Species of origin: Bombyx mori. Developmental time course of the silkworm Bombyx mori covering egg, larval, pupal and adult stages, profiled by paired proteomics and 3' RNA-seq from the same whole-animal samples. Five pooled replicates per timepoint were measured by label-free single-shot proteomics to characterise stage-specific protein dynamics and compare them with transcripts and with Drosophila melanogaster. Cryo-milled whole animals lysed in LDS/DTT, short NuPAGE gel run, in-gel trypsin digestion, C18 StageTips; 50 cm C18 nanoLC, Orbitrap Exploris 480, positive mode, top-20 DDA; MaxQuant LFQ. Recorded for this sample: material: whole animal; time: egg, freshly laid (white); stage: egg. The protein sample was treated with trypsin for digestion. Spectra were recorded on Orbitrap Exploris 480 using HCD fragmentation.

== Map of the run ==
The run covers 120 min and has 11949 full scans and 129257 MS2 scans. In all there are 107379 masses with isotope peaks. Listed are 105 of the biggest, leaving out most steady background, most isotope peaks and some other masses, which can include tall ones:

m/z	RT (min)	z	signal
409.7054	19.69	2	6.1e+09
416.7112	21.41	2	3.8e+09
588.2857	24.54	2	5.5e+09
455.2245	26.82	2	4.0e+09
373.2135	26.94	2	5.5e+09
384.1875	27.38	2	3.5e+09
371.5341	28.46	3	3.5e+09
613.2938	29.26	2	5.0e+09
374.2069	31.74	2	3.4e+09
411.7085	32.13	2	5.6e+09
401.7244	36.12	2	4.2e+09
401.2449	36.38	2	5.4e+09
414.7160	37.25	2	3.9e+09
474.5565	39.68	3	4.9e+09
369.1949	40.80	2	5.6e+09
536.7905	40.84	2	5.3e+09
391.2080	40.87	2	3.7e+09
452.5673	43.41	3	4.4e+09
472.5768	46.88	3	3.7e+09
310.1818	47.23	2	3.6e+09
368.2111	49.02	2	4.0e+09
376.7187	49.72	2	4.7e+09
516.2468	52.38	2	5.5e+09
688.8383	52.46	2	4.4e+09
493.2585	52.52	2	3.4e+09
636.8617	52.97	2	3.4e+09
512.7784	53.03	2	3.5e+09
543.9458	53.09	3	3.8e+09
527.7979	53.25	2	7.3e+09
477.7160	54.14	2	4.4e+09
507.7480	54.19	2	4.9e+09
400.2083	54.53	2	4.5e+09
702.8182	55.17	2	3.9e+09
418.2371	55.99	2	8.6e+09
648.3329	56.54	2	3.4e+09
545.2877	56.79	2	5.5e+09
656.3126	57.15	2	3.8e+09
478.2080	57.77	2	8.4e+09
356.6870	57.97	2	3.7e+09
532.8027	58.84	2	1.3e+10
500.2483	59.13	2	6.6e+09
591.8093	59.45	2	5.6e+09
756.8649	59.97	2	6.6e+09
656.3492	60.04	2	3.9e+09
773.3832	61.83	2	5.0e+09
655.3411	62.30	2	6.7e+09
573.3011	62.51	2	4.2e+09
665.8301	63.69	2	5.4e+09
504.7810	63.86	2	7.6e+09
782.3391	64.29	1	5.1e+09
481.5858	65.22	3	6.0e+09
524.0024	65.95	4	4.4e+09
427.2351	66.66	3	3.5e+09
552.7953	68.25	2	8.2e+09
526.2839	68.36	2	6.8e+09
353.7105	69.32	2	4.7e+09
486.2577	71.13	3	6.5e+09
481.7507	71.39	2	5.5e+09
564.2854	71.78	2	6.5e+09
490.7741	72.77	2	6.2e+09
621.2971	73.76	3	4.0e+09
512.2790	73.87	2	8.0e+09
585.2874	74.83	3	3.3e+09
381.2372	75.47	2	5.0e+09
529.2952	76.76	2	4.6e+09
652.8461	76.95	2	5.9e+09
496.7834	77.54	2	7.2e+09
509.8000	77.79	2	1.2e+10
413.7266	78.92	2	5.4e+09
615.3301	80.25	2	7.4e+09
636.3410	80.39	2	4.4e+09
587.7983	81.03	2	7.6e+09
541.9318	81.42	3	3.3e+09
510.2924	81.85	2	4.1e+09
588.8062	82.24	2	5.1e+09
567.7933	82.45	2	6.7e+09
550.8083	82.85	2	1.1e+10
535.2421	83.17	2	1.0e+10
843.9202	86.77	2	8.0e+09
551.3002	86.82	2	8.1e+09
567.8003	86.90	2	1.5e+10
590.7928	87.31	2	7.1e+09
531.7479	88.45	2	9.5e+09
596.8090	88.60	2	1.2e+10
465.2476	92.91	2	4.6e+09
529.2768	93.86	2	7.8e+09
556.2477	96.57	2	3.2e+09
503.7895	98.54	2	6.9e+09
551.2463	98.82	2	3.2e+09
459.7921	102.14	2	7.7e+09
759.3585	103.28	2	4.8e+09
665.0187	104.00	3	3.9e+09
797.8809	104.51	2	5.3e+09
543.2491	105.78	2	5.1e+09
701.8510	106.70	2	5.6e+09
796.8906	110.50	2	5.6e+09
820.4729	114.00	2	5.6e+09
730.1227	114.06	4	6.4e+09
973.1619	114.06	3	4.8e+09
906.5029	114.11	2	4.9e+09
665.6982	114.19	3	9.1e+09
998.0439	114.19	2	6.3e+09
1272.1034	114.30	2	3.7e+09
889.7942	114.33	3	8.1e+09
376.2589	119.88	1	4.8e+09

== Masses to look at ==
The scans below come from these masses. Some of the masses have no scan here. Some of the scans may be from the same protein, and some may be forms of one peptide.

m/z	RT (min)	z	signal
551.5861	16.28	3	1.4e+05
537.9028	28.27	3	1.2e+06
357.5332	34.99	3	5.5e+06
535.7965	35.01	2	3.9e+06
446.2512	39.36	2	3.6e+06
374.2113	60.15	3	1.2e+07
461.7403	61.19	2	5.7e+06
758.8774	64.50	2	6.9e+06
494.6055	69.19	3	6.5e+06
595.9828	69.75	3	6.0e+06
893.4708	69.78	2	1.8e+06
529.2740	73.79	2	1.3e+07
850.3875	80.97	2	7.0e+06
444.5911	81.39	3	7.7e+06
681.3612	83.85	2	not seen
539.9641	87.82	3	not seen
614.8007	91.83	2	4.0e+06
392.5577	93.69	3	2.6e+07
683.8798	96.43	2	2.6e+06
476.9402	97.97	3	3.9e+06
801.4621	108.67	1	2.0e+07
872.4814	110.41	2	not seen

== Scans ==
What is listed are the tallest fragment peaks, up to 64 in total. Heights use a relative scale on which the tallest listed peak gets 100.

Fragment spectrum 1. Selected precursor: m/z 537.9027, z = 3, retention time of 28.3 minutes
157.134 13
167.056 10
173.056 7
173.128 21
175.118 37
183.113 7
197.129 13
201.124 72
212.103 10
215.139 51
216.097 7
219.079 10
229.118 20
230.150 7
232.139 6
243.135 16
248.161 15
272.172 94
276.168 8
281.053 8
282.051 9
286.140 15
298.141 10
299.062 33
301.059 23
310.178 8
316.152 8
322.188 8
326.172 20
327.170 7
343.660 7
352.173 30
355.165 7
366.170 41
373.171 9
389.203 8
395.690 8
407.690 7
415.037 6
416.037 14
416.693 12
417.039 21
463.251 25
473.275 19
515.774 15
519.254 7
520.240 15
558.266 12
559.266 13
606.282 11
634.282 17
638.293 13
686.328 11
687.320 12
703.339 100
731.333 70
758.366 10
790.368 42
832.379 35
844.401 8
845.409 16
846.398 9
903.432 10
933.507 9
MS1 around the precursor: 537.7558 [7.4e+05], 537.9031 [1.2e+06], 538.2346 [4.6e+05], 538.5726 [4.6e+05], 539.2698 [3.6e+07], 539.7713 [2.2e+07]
Likeliest peptide: unknown

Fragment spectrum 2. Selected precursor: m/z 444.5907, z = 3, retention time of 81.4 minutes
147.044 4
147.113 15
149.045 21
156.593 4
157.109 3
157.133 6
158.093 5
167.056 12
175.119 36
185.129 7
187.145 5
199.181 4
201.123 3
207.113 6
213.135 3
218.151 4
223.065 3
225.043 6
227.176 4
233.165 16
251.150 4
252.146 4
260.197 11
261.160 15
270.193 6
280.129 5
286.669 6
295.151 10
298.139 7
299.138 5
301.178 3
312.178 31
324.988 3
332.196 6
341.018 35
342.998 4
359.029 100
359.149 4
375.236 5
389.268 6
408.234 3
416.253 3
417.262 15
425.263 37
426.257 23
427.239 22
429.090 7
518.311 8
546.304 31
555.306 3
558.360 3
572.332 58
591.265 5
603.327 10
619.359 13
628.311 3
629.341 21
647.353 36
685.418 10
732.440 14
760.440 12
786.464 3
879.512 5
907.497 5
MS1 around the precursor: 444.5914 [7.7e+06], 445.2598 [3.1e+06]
Likeliest peptide: RLFETLFIHR
Match probability: 99%
What each peak is:
- 156.59: y2²⁺
- 157.11: y1-H2O
- 158.09: y1-NH3
- 175.12: y1
- 213.14: y3²⁺
- 233.17: int LF-CO
- 251.15: int IH
- 261.16: int LF
- 270.19: b2
- 286.67: y4²⁺
- 295.15: y2-NH3
- 312.18: y2
- 389.27: a3
- 408.23: y3-NH3
- 417.26: b3
- 425.26: y3
- 518.31: a4
- 546.30: b4
- 555.31: y4-NH3
- 572.33: y4
- 619.36: a5
- 629.34: b5-H2O
- 647.35: b5
- 685.42: y5
- 732.44: a6
- 760.44: b6
- 786.46: y6
- 879.51: a7
- 907.50: b7

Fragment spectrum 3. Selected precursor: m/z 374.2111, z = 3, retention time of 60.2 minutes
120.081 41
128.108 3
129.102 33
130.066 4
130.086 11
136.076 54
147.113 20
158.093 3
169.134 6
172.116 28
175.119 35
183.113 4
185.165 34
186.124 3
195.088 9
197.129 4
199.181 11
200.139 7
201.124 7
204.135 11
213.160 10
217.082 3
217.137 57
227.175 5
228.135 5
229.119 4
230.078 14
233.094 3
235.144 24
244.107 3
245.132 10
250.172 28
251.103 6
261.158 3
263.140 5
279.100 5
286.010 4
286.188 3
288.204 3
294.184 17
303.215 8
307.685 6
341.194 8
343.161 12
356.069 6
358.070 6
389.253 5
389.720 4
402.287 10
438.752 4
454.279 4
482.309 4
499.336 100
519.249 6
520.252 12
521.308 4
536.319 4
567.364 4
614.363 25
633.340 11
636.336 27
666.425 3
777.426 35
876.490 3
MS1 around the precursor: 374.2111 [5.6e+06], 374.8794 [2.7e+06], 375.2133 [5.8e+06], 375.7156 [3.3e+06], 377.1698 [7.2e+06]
Likeliest peptide: MLVYDPVKR
Match probability: 99%
What each peak is:
- 136.08: imm Y
- 158.09: y1-NH3
- 169.13: int PV-CO
- 175.12: y1
- 185.17: int LV-CO
- 197.13: int PV
- 213.16: int LV
- 217.14: a2
- 235.14: int VY-CO
- 245.13: b2
- 250.17: y4²⁺
- 251.10: int YD-CO
- 263.14: int VY
- 279.10: int YD
- 286.19: y2-NH3
- 303.22: y2
- 307.69: y5²⁺
- 402.29: y3
- 438.75: y7²⁺
- 482.31: y4-NH3
- 499.34: y4
- 614.36: y5
- 777.43: y6
- 876.49: y7

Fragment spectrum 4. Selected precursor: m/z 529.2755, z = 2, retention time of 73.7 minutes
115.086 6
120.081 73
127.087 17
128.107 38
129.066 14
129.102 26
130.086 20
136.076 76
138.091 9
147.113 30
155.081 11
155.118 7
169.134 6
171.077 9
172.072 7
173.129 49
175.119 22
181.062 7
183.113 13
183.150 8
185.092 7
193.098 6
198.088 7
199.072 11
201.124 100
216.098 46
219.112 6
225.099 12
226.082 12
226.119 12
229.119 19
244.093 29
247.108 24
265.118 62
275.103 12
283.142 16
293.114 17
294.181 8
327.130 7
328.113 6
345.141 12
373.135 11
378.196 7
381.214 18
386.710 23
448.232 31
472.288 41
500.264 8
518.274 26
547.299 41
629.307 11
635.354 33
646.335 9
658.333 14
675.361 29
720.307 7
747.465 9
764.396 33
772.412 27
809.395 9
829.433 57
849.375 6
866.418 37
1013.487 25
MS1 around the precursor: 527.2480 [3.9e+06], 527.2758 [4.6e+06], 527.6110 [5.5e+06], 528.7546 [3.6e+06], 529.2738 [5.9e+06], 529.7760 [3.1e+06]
Likeliest peptide: DLGPQVSWR
Match probability: 99%
What each peak is:
- 175.12: y1
- 201.12: a2
- 229.12: b2
- 283.14: int GPQ
- 378.20: y6-NH3²⁺
- 386.71: y6²⁺
- 448.23: y3
- 547.30: y4
- 658.33: y5-NH3
- 675.36: y5
- 772.41: y6
- 829.43: y7

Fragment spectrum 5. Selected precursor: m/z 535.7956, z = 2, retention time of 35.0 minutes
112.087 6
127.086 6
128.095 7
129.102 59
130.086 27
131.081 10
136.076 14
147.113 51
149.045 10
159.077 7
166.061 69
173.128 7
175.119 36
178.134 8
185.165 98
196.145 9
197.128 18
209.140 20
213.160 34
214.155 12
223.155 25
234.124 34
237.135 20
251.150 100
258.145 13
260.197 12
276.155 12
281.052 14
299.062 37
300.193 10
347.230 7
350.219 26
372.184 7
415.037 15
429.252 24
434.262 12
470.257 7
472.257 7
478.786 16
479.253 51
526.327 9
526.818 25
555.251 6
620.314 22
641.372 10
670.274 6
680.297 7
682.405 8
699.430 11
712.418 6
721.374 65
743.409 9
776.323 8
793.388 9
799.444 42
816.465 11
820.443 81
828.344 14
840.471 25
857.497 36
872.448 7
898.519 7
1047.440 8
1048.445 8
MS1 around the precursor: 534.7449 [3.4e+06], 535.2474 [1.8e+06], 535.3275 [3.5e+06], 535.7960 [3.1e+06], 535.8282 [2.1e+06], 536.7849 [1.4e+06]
Likeliest peptide: IHVTGESSIK
Match probability: 99%
What each peak is:
- 129.10: y1-H2O
- 130.09: y1-NH3
- 147.11: y1
- 223.16: a2
- 251.15: b2
- 258.15: int VTG
- 260.20: y2
- 347.23: y3
- 350.22: b3
- 434.26: y4
- 479.25: y9²⁺
- 721.37: y7
- 793.39: b8-H2O
- 820.44: y8

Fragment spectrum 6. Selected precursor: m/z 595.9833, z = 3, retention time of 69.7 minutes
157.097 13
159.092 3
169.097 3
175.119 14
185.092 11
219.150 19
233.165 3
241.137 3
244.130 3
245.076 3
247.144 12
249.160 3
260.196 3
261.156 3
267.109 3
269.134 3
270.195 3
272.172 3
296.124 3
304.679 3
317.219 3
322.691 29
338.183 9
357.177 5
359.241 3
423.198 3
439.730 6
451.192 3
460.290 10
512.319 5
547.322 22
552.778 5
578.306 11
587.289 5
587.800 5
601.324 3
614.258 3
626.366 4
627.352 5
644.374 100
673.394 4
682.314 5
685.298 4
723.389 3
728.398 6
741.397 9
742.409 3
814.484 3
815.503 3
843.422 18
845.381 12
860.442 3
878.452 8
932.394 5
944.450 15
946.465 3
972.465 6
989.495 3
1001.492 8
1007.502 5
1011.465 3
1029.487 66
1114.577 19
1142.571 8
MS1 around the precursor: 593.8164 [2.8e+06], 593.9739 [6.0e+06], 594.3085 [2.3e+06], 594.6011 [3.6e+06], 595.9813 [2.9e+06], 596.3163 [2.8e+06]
Likeliest peptide: IRLESEDEGIPSTAIR
Match probability: 99%
What each peak is:
- 157.10: int PS-CO
- 175.12: y1
- 185.09: int PS
- 245.08: int ED
- 270.20: b2
- 322.69: y6²⁺
- 357.18: int PSTA
- 359.24: y3
- 460.29: y4
- 512.32: b4
- 547.32: y5
- 626.37: y6-H2O
- 627.35: y6-NH3
- 644.37: y6
- 728.40: b6
- 814.48: y8
- 843.42: b7
- 972.47: b8
- 1001.49: a9
- 1029.49: b9
- 1114.58: a10
- 1142.57: b10

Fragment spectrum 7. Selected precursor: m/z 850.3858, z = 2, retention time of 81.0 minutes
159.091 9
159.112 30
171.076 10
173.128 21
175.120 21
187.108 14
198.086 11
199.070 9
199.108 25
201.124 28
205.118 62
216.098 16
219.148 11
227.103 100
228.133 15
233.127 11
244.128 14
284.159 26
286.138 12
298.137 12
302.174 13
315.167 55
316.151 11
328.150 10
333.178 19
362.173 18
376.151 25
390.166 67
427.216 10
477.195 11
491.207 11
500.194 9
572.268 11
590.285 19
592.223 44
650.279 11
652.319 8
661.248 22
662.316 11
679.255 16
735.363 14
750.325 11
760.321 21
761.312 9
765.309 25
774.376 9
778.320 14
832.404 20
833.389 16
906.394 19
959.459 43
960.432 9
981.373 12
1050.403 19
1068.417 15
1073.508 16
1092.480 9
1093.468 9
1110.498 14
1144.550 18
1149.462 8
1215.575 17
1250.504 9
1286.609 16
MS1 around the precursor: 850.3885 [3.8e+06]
Likeliest peptide: VTPEYPYDTDSVQSV
Match probability: 90%
What each peak is:
- 173.13: a2
- 187.11: y2-H2O
- 201.12: b2
- 205.12: y2
- 315.17: y3-H2O
- 316.15: y3-NH3
- 328.15: int TPE
- 333.18: y3
- 376.15: int PYD
- 390.17: int PEY
- 427.22: b4
- 572.27: b5-H2O
- 590.29: b5
- 592.22: int PYDTD
- 679.26: int PYDTDS
- 735.36: y7
- 765.31: int PEYPYD
- 832.40: b7-H2O
- 1092.48: y10-H2O
- 1093.47: y10-NH3
- 1110.50: y10
- 1250.50: b11-H2O

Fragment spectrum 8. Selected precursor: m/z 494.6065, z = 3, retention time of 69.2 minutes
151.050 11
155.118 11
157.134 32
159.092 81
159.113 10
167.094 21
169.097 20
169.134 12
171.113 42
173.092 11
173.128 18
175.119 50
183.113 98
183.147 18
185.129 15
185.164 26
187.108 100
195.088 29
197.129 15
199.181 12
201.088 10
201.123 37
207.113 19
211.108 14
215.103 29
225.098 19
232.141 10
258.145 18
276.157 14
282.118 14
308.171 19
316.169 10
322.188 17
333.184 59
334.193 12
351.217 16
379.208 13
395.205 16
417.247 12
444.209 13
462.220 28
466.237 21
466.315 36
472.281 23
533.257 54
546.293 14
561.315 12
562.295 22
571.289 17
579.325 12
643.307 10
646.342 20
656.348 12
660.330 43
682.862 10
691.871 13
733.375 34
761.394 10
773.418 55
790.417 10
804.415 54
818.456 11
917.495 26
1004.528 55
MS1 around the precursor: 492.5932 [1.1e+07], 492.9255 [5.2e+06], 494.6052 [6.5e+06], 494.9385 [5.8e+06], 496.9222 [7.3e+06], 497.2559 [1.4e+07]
Likeliest peptide: VALGHSIASLAEGEK
Match probability: 90%
What each peak is:
- 167.09: y3²⁺
- 171.11: b2
- 258.15: y2-H2O
- 276.16: y2
- 282.12: int GHS
- 308.17: int LGH
- 379.21: int ALGH
- 395.21: int LGHS
- 444.21: y4-H2O
- 462.22: y4
- 533.26: y5
- 562.30: y11-H2O²⁺
- 646.34: y6
- 656.35: y13²⁺
- 682.86: y14-H2O²⁺
- 691.87: y14²⁺
- 733.38: y7
- 804.42: y8
- 818.46: b9-H2O
- 917.50: y9
- 1004.53: y10

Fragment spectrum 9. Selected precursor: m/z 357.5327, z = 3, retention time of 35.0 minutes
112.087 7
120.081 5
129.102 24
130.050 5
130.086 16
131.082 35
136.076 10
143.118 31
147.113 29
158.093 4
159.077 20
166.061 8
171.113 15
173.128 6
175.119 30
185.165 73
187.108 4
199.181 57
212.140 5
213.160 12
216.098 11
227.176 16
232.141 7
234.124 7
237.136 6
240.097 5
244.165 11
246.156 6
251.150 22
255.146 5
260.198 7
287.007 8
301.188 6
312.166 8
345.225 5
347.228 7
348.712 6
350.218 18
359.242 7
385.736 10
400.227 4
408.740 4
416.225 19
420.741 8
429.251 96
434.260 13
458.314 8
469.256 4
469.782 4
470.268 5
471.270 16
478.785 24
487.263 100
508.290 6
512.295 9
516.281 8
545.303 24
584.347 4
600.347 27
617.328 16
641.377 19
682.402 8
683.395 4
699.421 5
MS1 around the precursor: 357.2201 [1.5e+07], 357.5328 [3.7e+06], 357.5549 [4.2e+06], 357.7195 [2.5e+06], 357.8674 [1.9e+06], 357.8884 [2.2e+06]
Same neutral mass as scan 5, at another charge and at about the same time. Recurring here: that scan's b2, b3, y1, y2, y3 and y4.
Likeliest peptide: IHVTGESSIK
Match probability: 90%
What each peak is:
- 129.10: y1-H2O
- 130.09: y1-NH3
- 147.11: y1
- 251.15: b2
- 260.20: y2
- 347.23: y3
- 350.22: b3
- 434.26: y4
- 508.29: b5
- 545.30: y5-H2O

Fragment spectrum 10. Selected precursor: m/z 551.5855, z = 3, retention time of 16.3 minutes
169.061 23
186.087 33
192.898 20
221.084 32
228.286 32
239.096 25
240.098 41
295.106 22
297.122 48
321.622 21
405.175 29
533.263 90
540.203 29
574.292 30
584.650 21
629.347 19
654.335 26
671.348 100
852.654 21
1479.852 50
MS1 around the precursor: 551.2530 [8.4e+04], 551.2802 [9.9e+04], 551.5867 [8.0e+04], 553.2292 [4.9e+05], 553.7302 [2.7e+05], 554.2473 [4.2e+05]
Likeliest peptide: unidentified

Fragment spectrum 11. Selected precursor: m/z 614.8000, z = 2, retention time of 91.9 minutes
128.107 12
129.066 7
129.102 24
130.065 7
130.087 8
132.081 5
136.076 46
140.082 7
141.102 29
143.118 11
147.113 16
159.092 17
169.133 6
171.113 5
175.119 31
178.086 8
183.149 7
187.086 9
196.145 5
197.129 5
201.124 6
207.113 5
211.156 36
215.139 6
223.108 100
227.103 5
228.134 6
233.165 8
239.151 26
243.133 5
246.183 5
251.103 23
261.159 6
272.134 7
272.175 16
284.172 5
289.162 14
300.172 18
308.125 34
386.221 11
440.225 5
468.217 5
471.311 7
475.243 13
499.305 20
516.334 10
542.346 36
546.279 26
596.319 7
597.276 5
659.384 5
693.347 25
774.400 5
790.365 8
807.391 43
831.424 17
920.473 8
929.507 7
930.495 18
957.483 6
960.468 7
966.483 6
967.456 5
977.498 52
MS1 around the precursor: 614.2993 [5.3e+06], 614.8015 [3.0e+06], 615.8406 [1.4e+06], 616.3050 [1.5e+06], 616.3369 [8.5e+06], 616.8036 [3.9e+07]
Likeliest peptide: SYGLNFAWNR with an M+1 precursor
Match probability: 99%
What each peak is:
- 136.08: imm Y
- 143.12: int GL-CO
- 159.09: imm W
- 171.11: int GL
- 175.12: y1
- 223.11: a2
- 228.13: int LN
- 251.10: b2
- 272.13: y2-NH3
- 289.16: y2
- 308.13: b3
- 475.24: y3
- 546.28: y4
- 693.35: y5
- 790.37: y6-NH3
- 807.39: y6
- 920.47: y7
- 960.47: y8-NH3
- 977.50: y8

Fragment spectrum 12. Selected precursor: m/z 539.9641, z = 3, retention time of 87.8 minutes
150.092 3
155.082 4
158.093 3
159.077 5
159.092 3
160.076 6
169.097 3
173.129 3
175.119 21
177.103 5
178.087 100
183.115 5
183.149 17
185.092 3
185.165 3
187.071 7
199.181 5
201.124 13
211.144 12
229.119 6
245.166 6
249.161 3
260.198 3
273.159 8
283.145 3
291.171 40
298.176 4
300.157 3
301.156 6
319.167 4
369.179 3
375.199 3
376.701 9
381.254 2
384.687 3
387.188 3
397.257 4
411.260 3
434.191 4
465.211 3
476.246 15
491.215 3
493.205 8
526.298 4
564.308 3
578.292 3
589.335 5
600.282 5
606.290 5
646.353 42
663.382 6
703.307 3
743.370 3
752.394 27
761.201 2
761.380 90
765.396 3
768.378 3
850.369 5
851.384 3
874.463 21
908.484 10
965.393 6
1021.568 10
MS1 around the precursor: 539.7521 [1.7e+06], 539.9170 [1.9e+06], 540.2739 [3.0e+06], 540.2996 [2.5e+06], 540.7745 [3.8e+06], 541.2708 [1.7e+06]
Likeliest peptide: ADLSPILGVPEEHIK
Match probability: 90%
What each peak is:
- 159.08: a2
- 187.07: b2
- 260.20: y2
- 300.16: b3
- 319.17: y5-H2O²⁺
- 369.18: b4-H2O
- 376.70: y6²⁺
- 387.19: b4
- 397.26: y3
- 526.30: y4
- 752.39: y6
- 908.48: y8
- 1021.57: y9

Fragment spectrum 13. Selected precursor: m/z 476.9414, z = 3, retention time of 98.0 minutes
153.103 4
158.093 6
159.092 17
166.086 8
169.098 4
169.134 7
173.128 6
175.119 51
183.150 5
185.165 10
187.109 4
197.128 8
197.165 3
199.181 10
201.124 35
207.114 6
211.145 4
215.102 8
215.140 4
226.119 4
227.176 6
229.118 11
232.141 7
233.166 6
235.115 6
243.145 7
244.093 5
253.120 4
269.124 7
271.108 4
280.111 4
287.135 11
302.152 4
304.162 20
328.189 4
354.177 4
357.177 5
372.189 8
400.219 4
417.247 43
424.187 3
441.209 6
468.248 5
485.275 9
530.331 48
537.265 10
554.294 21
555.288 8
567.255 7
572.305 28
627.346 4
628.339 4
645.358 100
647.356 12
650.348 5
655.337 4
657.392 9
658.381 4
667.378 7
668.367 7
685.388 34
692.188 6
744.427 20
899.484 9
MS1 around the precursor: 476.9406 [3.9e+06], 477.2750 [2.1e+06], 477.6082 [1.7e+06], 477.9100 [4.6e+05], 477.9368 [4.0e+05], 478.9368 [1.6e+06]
Likeliest peptide: KNEISLVDLIER
Match probability: 99%
What each peak is:
- 158.09: y1-NH3
- 173.13: int IS-CO
- 175.12: y1
- 187.11: int VD-CO
- 199.18: int LI-CO
- 201.12: int IS
- 215.10: int VD
- 226.12: b2-NH3
- 227.18: int LI
- 229.12: int DL
- 243.15: b2
- 244.09: int NE
- 287.14: y2-NH3
- 304.16: y2
- 328.19: int LVD
- 354.18: b3-H2O
- 357.18: int NEI
- 372.19: b3
- 400.22: y3-NH3
- 417.25: y3
- 468.25: b4-NH3
- 485.28: b4
- 530.33: y4
- 554.29: b5-H2O
- 572.31: b5
- 627.35: y5-H2O
- 645.36: y5
- 657.39: a6
- 667.38: b6-H2O
- 668.37: b6-NH3
- 685.39: b6
- 744.43: y6
- 899.48: b8

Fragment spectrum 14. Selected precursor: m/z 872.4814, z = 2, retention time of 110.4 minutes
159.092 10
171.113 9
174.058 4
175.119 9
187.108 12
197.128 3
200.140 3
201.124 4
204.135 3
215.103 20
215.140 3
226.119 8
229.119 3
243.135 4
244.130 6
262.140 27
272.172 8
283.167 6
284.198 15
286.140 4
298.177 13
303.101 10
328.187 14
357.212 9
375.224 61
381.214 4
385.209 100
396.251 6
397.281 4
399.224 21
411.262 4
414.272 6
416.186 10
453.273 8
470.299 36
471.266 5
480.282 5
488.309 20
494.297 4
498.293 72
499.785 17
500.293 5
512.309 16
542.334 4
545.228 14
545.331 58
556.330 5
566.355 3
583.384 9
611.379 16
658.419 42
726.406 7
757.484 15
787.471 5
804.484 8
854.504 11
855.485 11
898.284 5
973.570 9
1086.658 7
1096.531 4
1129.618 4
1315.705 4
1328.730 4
Likeliest peptide: [+42.0106]-MEIEILSVSSAKPLGK
Match probability: 90%
What each peak is:
- 174.06: b1
- 187.11: y2-NH3
- 204.14: y2
- 303.10: b2
- 414.27: y4
- 416.19: b3
- 545.23: b4
- 787.47: y8
- 973.57: y10
- 1086.66: y11

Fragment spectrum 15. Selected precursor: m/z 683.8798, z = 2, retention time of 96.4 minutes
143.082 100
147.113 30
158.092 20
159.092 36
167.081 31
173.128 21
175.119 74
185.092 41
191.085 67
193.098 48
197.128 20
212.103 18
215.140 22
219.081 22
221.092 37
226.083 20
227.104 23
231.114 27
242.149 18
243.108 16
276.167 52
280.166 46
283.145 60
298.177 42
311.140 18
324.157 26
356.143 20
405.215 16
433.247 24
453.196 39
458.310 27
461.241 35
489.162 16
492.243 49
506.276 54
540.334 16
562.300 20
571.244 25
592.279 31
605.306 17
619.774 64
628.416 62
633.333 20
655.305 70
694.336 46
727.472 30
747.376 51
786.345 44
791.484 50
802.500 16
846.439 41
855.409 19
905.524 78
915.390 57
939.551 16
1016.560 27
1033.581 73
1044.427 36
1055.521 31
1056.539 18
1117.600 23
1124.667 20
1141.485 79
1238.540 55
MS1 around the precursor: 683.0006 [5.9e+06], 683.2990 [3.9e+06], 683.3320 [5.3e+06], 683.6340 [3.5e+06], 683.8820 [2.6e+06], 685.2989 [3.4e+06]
Likeliest peptide: GYIQNYGLGLIR
Match probability: 99%
What each peak is:
- 158.09: y1-NH3
- 175.12: y1
- 193.10: a2
- 221.09: b2
- 405.22: int YIQ
- 458.31: y4
- 628.42: y6
- 791.48: y7
- 905.52: y8
- 1016.56: y9-NH3
- 1033.58: y9
Probable second peptide in the scan: SMPSIYMPPEEMYSETR/3 at m/z 683.30, with b2 219.08, y2 276.17, y4 492.24, y5 655.31, y6 786.35, y7 915.39, y8 1044.43, y9 1141.49, y10 1238.54

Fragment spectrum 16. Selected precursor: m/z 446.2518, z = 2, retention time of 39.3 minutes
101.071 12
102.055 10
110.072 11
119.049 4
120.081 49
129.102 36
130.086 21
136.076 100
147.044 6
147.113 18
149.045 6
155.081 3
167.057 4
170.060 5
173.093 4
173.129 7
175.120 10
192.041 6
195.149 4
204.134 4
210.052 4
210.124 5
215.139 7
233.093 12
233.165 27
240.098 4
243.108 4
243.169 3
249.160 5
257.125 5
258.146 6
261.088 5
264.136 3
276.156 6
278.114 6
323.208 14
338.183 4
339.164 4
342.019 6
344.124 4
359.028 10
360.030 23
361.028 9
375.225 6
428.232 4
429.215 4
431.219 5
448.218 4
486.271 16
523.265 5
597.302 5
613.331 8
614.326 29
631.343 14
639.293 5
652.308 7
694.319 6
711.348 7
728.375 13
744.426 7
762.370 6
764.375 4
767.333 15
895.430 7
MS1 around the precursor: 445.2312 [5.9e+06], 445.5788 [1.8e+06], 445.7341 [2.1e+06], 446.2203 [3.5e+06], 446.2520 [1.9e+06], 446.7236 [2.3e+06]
Likeliest peptide: FIQQVEK
Match probability: 99%
What each peak is:
- 101.07: imm Q
- 102.06: imm E
- 120.08: imm F
- 129.10: y1-H2O
- 130.09: y1-NH3
- 147.11: y1
- 233.17: a2
- 258.15: y2-H2O
- 276.16: y2
- 375.23: y3
- 613.33: y5-H2O
- 631.34: y5
- 744.43: y6
Probable second peptide in the scan: LESLKDEGQYR/3 at m/z 446.56, with y1 175.12, y2 338.18, y4 523.27, y5 652.31, y6 767.33, y7 895.43

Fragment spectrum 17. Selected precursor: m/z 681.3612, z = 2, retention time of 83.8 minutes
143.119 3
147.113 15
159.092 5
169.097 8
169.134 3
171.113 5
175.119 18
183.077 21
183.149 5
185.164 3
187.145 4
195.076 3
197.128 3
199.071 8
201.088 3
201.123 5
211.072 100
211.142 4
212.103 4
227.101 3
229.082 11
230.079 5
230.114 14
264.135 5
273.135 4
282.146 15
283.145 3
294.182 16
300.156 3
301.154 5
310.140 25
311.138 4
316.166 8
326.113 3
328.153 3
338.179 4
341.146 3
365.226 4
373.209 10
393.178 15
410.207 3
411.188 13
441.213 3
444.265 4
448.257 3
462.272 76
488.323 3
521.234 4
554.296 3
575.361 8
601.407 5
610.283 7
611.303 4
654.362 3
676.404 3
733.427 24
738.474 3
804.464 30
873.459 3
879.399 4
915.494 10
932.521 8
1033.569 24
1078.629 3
Likeliest peptide: no reliable match

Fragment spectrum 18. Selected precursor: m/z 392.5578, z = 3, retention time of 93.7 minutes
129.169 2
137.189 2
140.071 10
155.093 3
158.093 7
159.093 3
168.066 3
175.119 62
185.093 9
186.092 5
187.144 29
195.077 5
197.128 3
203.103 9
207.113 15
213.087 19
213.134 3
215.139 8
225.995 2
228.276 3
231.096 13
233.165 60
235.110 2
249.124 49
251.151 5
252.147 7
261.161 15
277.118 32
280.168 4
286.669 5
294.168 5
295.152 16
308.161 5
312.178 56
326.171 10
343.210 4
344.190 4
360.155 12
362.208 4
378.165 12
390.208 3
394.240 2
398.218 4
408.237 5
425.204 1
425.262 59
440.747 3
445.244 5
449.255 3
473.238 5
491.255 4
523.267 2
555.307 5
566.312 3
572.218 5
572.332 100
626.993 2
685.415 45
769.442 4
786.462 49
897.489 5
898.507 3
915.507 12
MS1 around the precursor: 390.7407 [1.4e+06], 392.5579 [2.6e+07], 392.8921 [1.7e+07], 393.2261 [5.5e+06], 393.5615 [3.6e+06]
Compared with scan 2, this peptide measures about 156.10 Da lighter. Recurring here: that scan's y1, y2, y3, y3²⁺, y4, y4²⁺, y5 and y6. Moved by the same mass: scan 2's b3 to 261.16 (b2 here), b5 to 491.26 (b4 here).
Likeliest peptide: LFETLFIHR
Match probability: 99%
What each peak is:
- 158.09: y1-NH3
- 175.12: y1
- 187.14: int TL-CO
- 197.13: int TL-H2O
- 203.10: int ET-CO
- 213.09: int ET-H2O
- 213.13: y3²⁺
- 215.14: int TL
- 231.10: int ET
- 233.17: a2
- 249.12: int FE-CO
- 251.15: int IH
- 261.16: b2
- 277.12: int FE
- 286.67: y4²⁺
- 294.17: y2-H2O
- 295.15: y2-NH3
- 312.18: y2
- 343.21: y5²⁺
- 360.16: int FET-H2O
- 362.21: a3
- 378.17: int FET
- 398.22: int FIH
- 408.24: y3-NH3
- 425.26: y3
- 449.26: y7-H2O²⁺
- 473.24: b4-H2O
- 491.26: b4
- 555.31: y4-NH3
- 572.33: y4
- 685.42: y5
- 769.44: y6-NH3
- 786.46: y6
- 897.49: y7-H2O
- 915.51: y7

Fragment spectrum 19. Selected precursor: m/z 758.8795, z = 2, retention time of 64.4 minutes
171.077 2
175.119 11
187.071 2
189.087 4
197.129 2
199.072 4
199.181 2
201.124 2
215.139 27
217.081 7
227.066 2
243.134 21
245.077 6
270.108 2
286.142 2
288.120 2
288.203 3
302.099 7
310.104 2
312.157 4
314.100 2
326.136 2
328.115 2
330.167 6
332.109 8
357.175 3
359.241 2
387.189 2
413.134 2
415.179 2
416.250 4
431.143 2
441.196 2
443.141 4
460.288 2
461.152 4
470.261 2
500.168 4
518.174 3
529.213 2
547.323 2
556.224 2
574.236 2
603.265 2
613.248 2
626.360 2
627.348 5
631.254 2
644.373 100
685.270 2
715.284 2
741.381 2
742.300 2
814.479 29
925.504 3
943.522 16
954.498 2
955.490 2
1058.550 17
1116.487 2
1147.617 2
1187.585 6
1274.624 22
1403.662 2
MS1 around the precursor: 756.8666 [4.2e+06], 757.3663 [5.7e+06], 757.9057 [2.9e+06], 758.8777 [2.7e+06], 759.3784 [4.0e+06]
Compared with scan 6, the neutral mass is about 269.18 Da lighter. The peaks in common include that scan's y1, y3, y4, y5, y6 and y8. Moved by the same mass: that scan's b4 to 243.13 (b2 here), b7 to 574.24 (b5 here).
Likeliest peptide: LESEDEGIPSTAIR
Match probability: 99%
What each peak is:
- 171.08: int ST-H2O
- 175.12: y1
- 187.07: int EG
- 189.09: int ST
- 199.07: int ES-H2O
- 215.14: a2
- 217.08: int ES
- 227.07: int ED-H2O
- 243.13: b2
- 245.08: int ED
- 286.14: int PST
- 288.20: y2
- 302.10: int DEG
- 312.16: b3-H2O
- 314.10: int SED-H2O
- 330.17: b3
- 332.11: int SED
- 357.18: int PSTA
- 359.24: y3
- 431.14: int EDEG
- 441.20: b4-H2O
- 460.29: y4
- 461.15: int ESED
- 470.26: int PSTAI
- 547.32: y5
- 556.22: b5-H2O
- 574.24: b5
- 626.36: y6-H2O
- 627.35: y6-NH3
- 644.37: y6
- 685.27: b6-H2O
- 814.48: y8
- 925.50: y9-H2O
- 943.52: y9
- 1058.55: y10
- 1187.59: y11
- 1274.62: y12
- 1403.66: y13

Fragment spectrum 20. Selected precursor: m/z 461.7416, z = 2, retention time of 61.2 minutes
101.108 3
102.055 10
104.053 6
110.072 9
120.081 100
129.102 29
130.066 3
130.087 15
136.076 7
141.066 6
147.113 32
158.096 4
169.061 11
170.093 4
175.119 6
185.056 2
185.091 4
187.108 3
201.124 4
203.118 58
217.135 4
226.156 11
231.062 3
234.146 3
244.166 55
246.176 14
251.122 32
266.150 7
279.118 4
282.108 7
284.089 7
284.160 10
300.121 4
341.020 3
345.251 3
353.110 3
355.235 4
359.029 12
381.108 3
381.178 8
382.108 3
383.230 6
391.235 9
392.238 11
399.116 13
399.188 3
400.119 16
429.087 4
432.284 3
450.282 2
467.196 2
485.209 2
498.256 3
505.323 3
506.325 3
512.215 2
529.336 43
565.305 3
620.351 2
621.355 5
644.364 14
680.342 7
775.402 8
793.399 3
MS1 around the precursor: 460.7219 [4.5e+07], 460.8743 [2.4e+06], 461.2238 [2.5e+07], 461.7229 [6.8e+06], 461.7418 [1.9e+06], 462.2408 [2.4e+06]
Likeliest peptide: FMDPSVVK
Match probability: 90%
What each peak is:
- 101.11: imm K
- 104.05: imm M
- 120.08: imm F
- 129.10: y1-H2O
- 130.09: y1-NH3
- 147.11: y1
- 251.12: a2
- 266.15: int PSV-H2O
- 279.12: b2
- 282.11: int DPS-H2O
- 284.16: int PSV
- 300.12: int DPS
- 345.25: y3
- 383.23: int PSVV
- 399.19: int DPSV
- 432.28: y4
- 529.34: y5
- 644.36: y6
- 775.40: y7

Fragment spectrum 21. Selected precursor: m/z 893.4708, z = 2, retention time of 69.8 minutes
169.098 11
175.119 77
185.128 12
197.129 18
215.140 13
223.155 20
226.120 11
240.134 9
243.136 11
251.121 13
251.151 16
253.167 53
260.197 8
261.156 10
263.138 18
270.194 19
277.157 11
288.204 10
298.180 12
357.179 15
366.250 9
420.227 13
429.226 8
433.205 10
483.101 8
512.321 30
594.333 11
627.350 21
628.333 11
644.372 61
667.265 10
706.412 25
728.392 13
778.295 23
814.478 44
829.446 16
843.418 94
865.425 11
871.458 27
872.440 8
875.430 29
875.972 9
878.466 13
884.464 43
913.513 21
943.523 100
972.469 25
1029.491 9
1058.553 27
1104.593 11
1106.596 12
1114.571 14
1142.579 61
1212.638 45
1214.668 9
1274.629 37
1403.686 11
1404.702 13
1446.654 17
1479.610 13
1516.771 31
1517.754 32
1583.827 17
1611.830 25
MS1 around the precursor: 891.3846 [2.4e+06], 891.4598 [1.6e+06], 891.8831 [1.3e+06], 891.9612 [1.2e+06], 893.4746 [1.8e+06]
The same neutral mass as scan 6, in a different charge state and at about the same time. Recurring here: that scan's b6, b7, b8, b9, b10, y1, y6 and y8.
Likeliest peptide: IRLESEDEGIPSTAIR
Match probability: 99%
What each peak is:
- 175.12: y1
- 185.13: int AI
- 215.14: int LE-CO
- 243.14: int LE
- 253.17: b2-NH3
- 270.19: b2
- 288.20: y2
- 298.18: int IPS
- 357.18: int PSTA
- 366.25: b3-NH3
- 512.32: b4
- 627.35: y6-NH3
- 644.37: y6
- 728.39: b6
- 814.48: y8
- 843.42: b7
- 884.46: prec-H2O²⁺
- 943.52: y9
- 972.47: b8
- 1029.49: b9
- 1058.55: y10
- 1142.58: b10
- 1274.63: y12
- 1403.69: y13
- 1516.77: y14
- 1583.83: a15
- 1611.83: b15

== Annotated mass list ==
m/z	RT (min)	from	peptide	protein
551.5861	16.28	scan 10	unlabelled	-
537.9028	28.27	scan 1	unlabelled	-
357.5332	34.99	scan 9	IHVTGESSIK	very-long-chain enoyl-CoA reductase (A0A8R1WJD8)
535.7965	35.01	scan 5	IHVTGESSIK	very-long-chain enoyl-CoA reductase (A0A8R1WJD8)
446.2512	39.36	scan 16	FIQQVEK	Zinc finger CCCH domain-containing protein 15 (A0A8R2DP00)
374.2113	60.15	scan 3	MLVYDPVKR	Bm cdc2 (O17507)
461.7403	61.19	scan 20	FMDPSVVK	Bm cdc2 (O17507)
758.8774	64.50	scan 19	LESEDEGIPSTAIR	Bm cdc2 (O17507)
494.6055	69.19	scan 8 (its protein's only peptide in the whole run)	VALGHSIASLAEGEK	N-acetylglucosamine-6-phosphate deacetylase (A0A8R2AIC6) (rests on one peptide)
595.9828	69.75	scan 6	IRLESEDEGIPSTAIR	Bm cdc2 (O17507)
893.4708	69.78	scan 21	IRLESEDEGIPSTAIR	Bm cdc2 (O17507)
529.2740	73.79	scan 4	DLGPQVSWR	very-long-chain enoyl-CoA reductase (A0A8R1WJD8)
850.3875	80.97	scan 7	VTPEYPYDTDSVQSV	Bm cdc2 (O17507)
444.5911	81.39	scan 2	RLFETLFIHR	very-long-chain enoyl-CoA reductase (A0A8R1WJD8)
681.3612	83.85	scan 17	unlabelled	-
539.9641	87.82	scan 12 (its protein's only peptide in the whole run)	ADLSPILGVPEEHIK	NADH dehydrogenase [ubiquinone] iron-sulfur protein 4, mitochondrial (A0A8R1WEU8) (rests on one peptide)
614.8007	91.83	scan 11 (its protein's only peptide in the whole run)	SYGLNFAWNR with an M+1 precursor	NADH dehydrogenase [ubiquinone] iron-sulfur protein 4, mitochondrial (A0A8R1WEU8) (rests on one peptide)
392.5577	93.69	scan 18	LFETLFIHR	very-long-chain enoyl-CoA reductase (A0A8R1WJD8)
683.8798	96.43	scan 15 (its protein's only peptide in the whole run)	GYIQNYGLGLIR	Uncharacterized protein (A0A8R2AF52) (rests on one peptide)
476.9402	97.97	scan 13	KNEISLVDLIER	Zinc finger CCCH domain-containing protein 15 (A0A8R2DP00)
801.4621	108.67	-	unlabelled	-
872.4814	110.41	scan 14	[+42.0106]-MEIEILSVSSAKPLGK	very-long-chain enoyl-CoA reductase (A0A8R1WJD8)

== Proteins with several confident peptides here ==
- Scans 2, 4, 5, 9, 14 and 18: 5 peptides of very-long-chain enoyl-CoA reductase (101742899, A0A8R1WJD8). These scans cover residues 1-26, 77-85 and 135-144 of its 300 residues.
- Scans 3, 6, 7, 19, 20 and 21: 5 peptides of Bm cdc2 (693060, O17507). These scans cover residues 35-50, 99-106, 267-275 and 305-319 of its 319 residues.
- Scans 11 and 12: 2 peptides of NADH dehydrogenase [ubiquinone] iron-sulfur protein 4, mitochondrial (A0A8R1WEU8). These scans cover residues 106-120 and 207-216 of its 223 residues.
- Scans 13 and 16: 2 peptides of Zinc finger CCCH domain-containing protein 15 (A0A8R2DP00). These scans cover residues 40-46 and 218-229 of its 387 residues.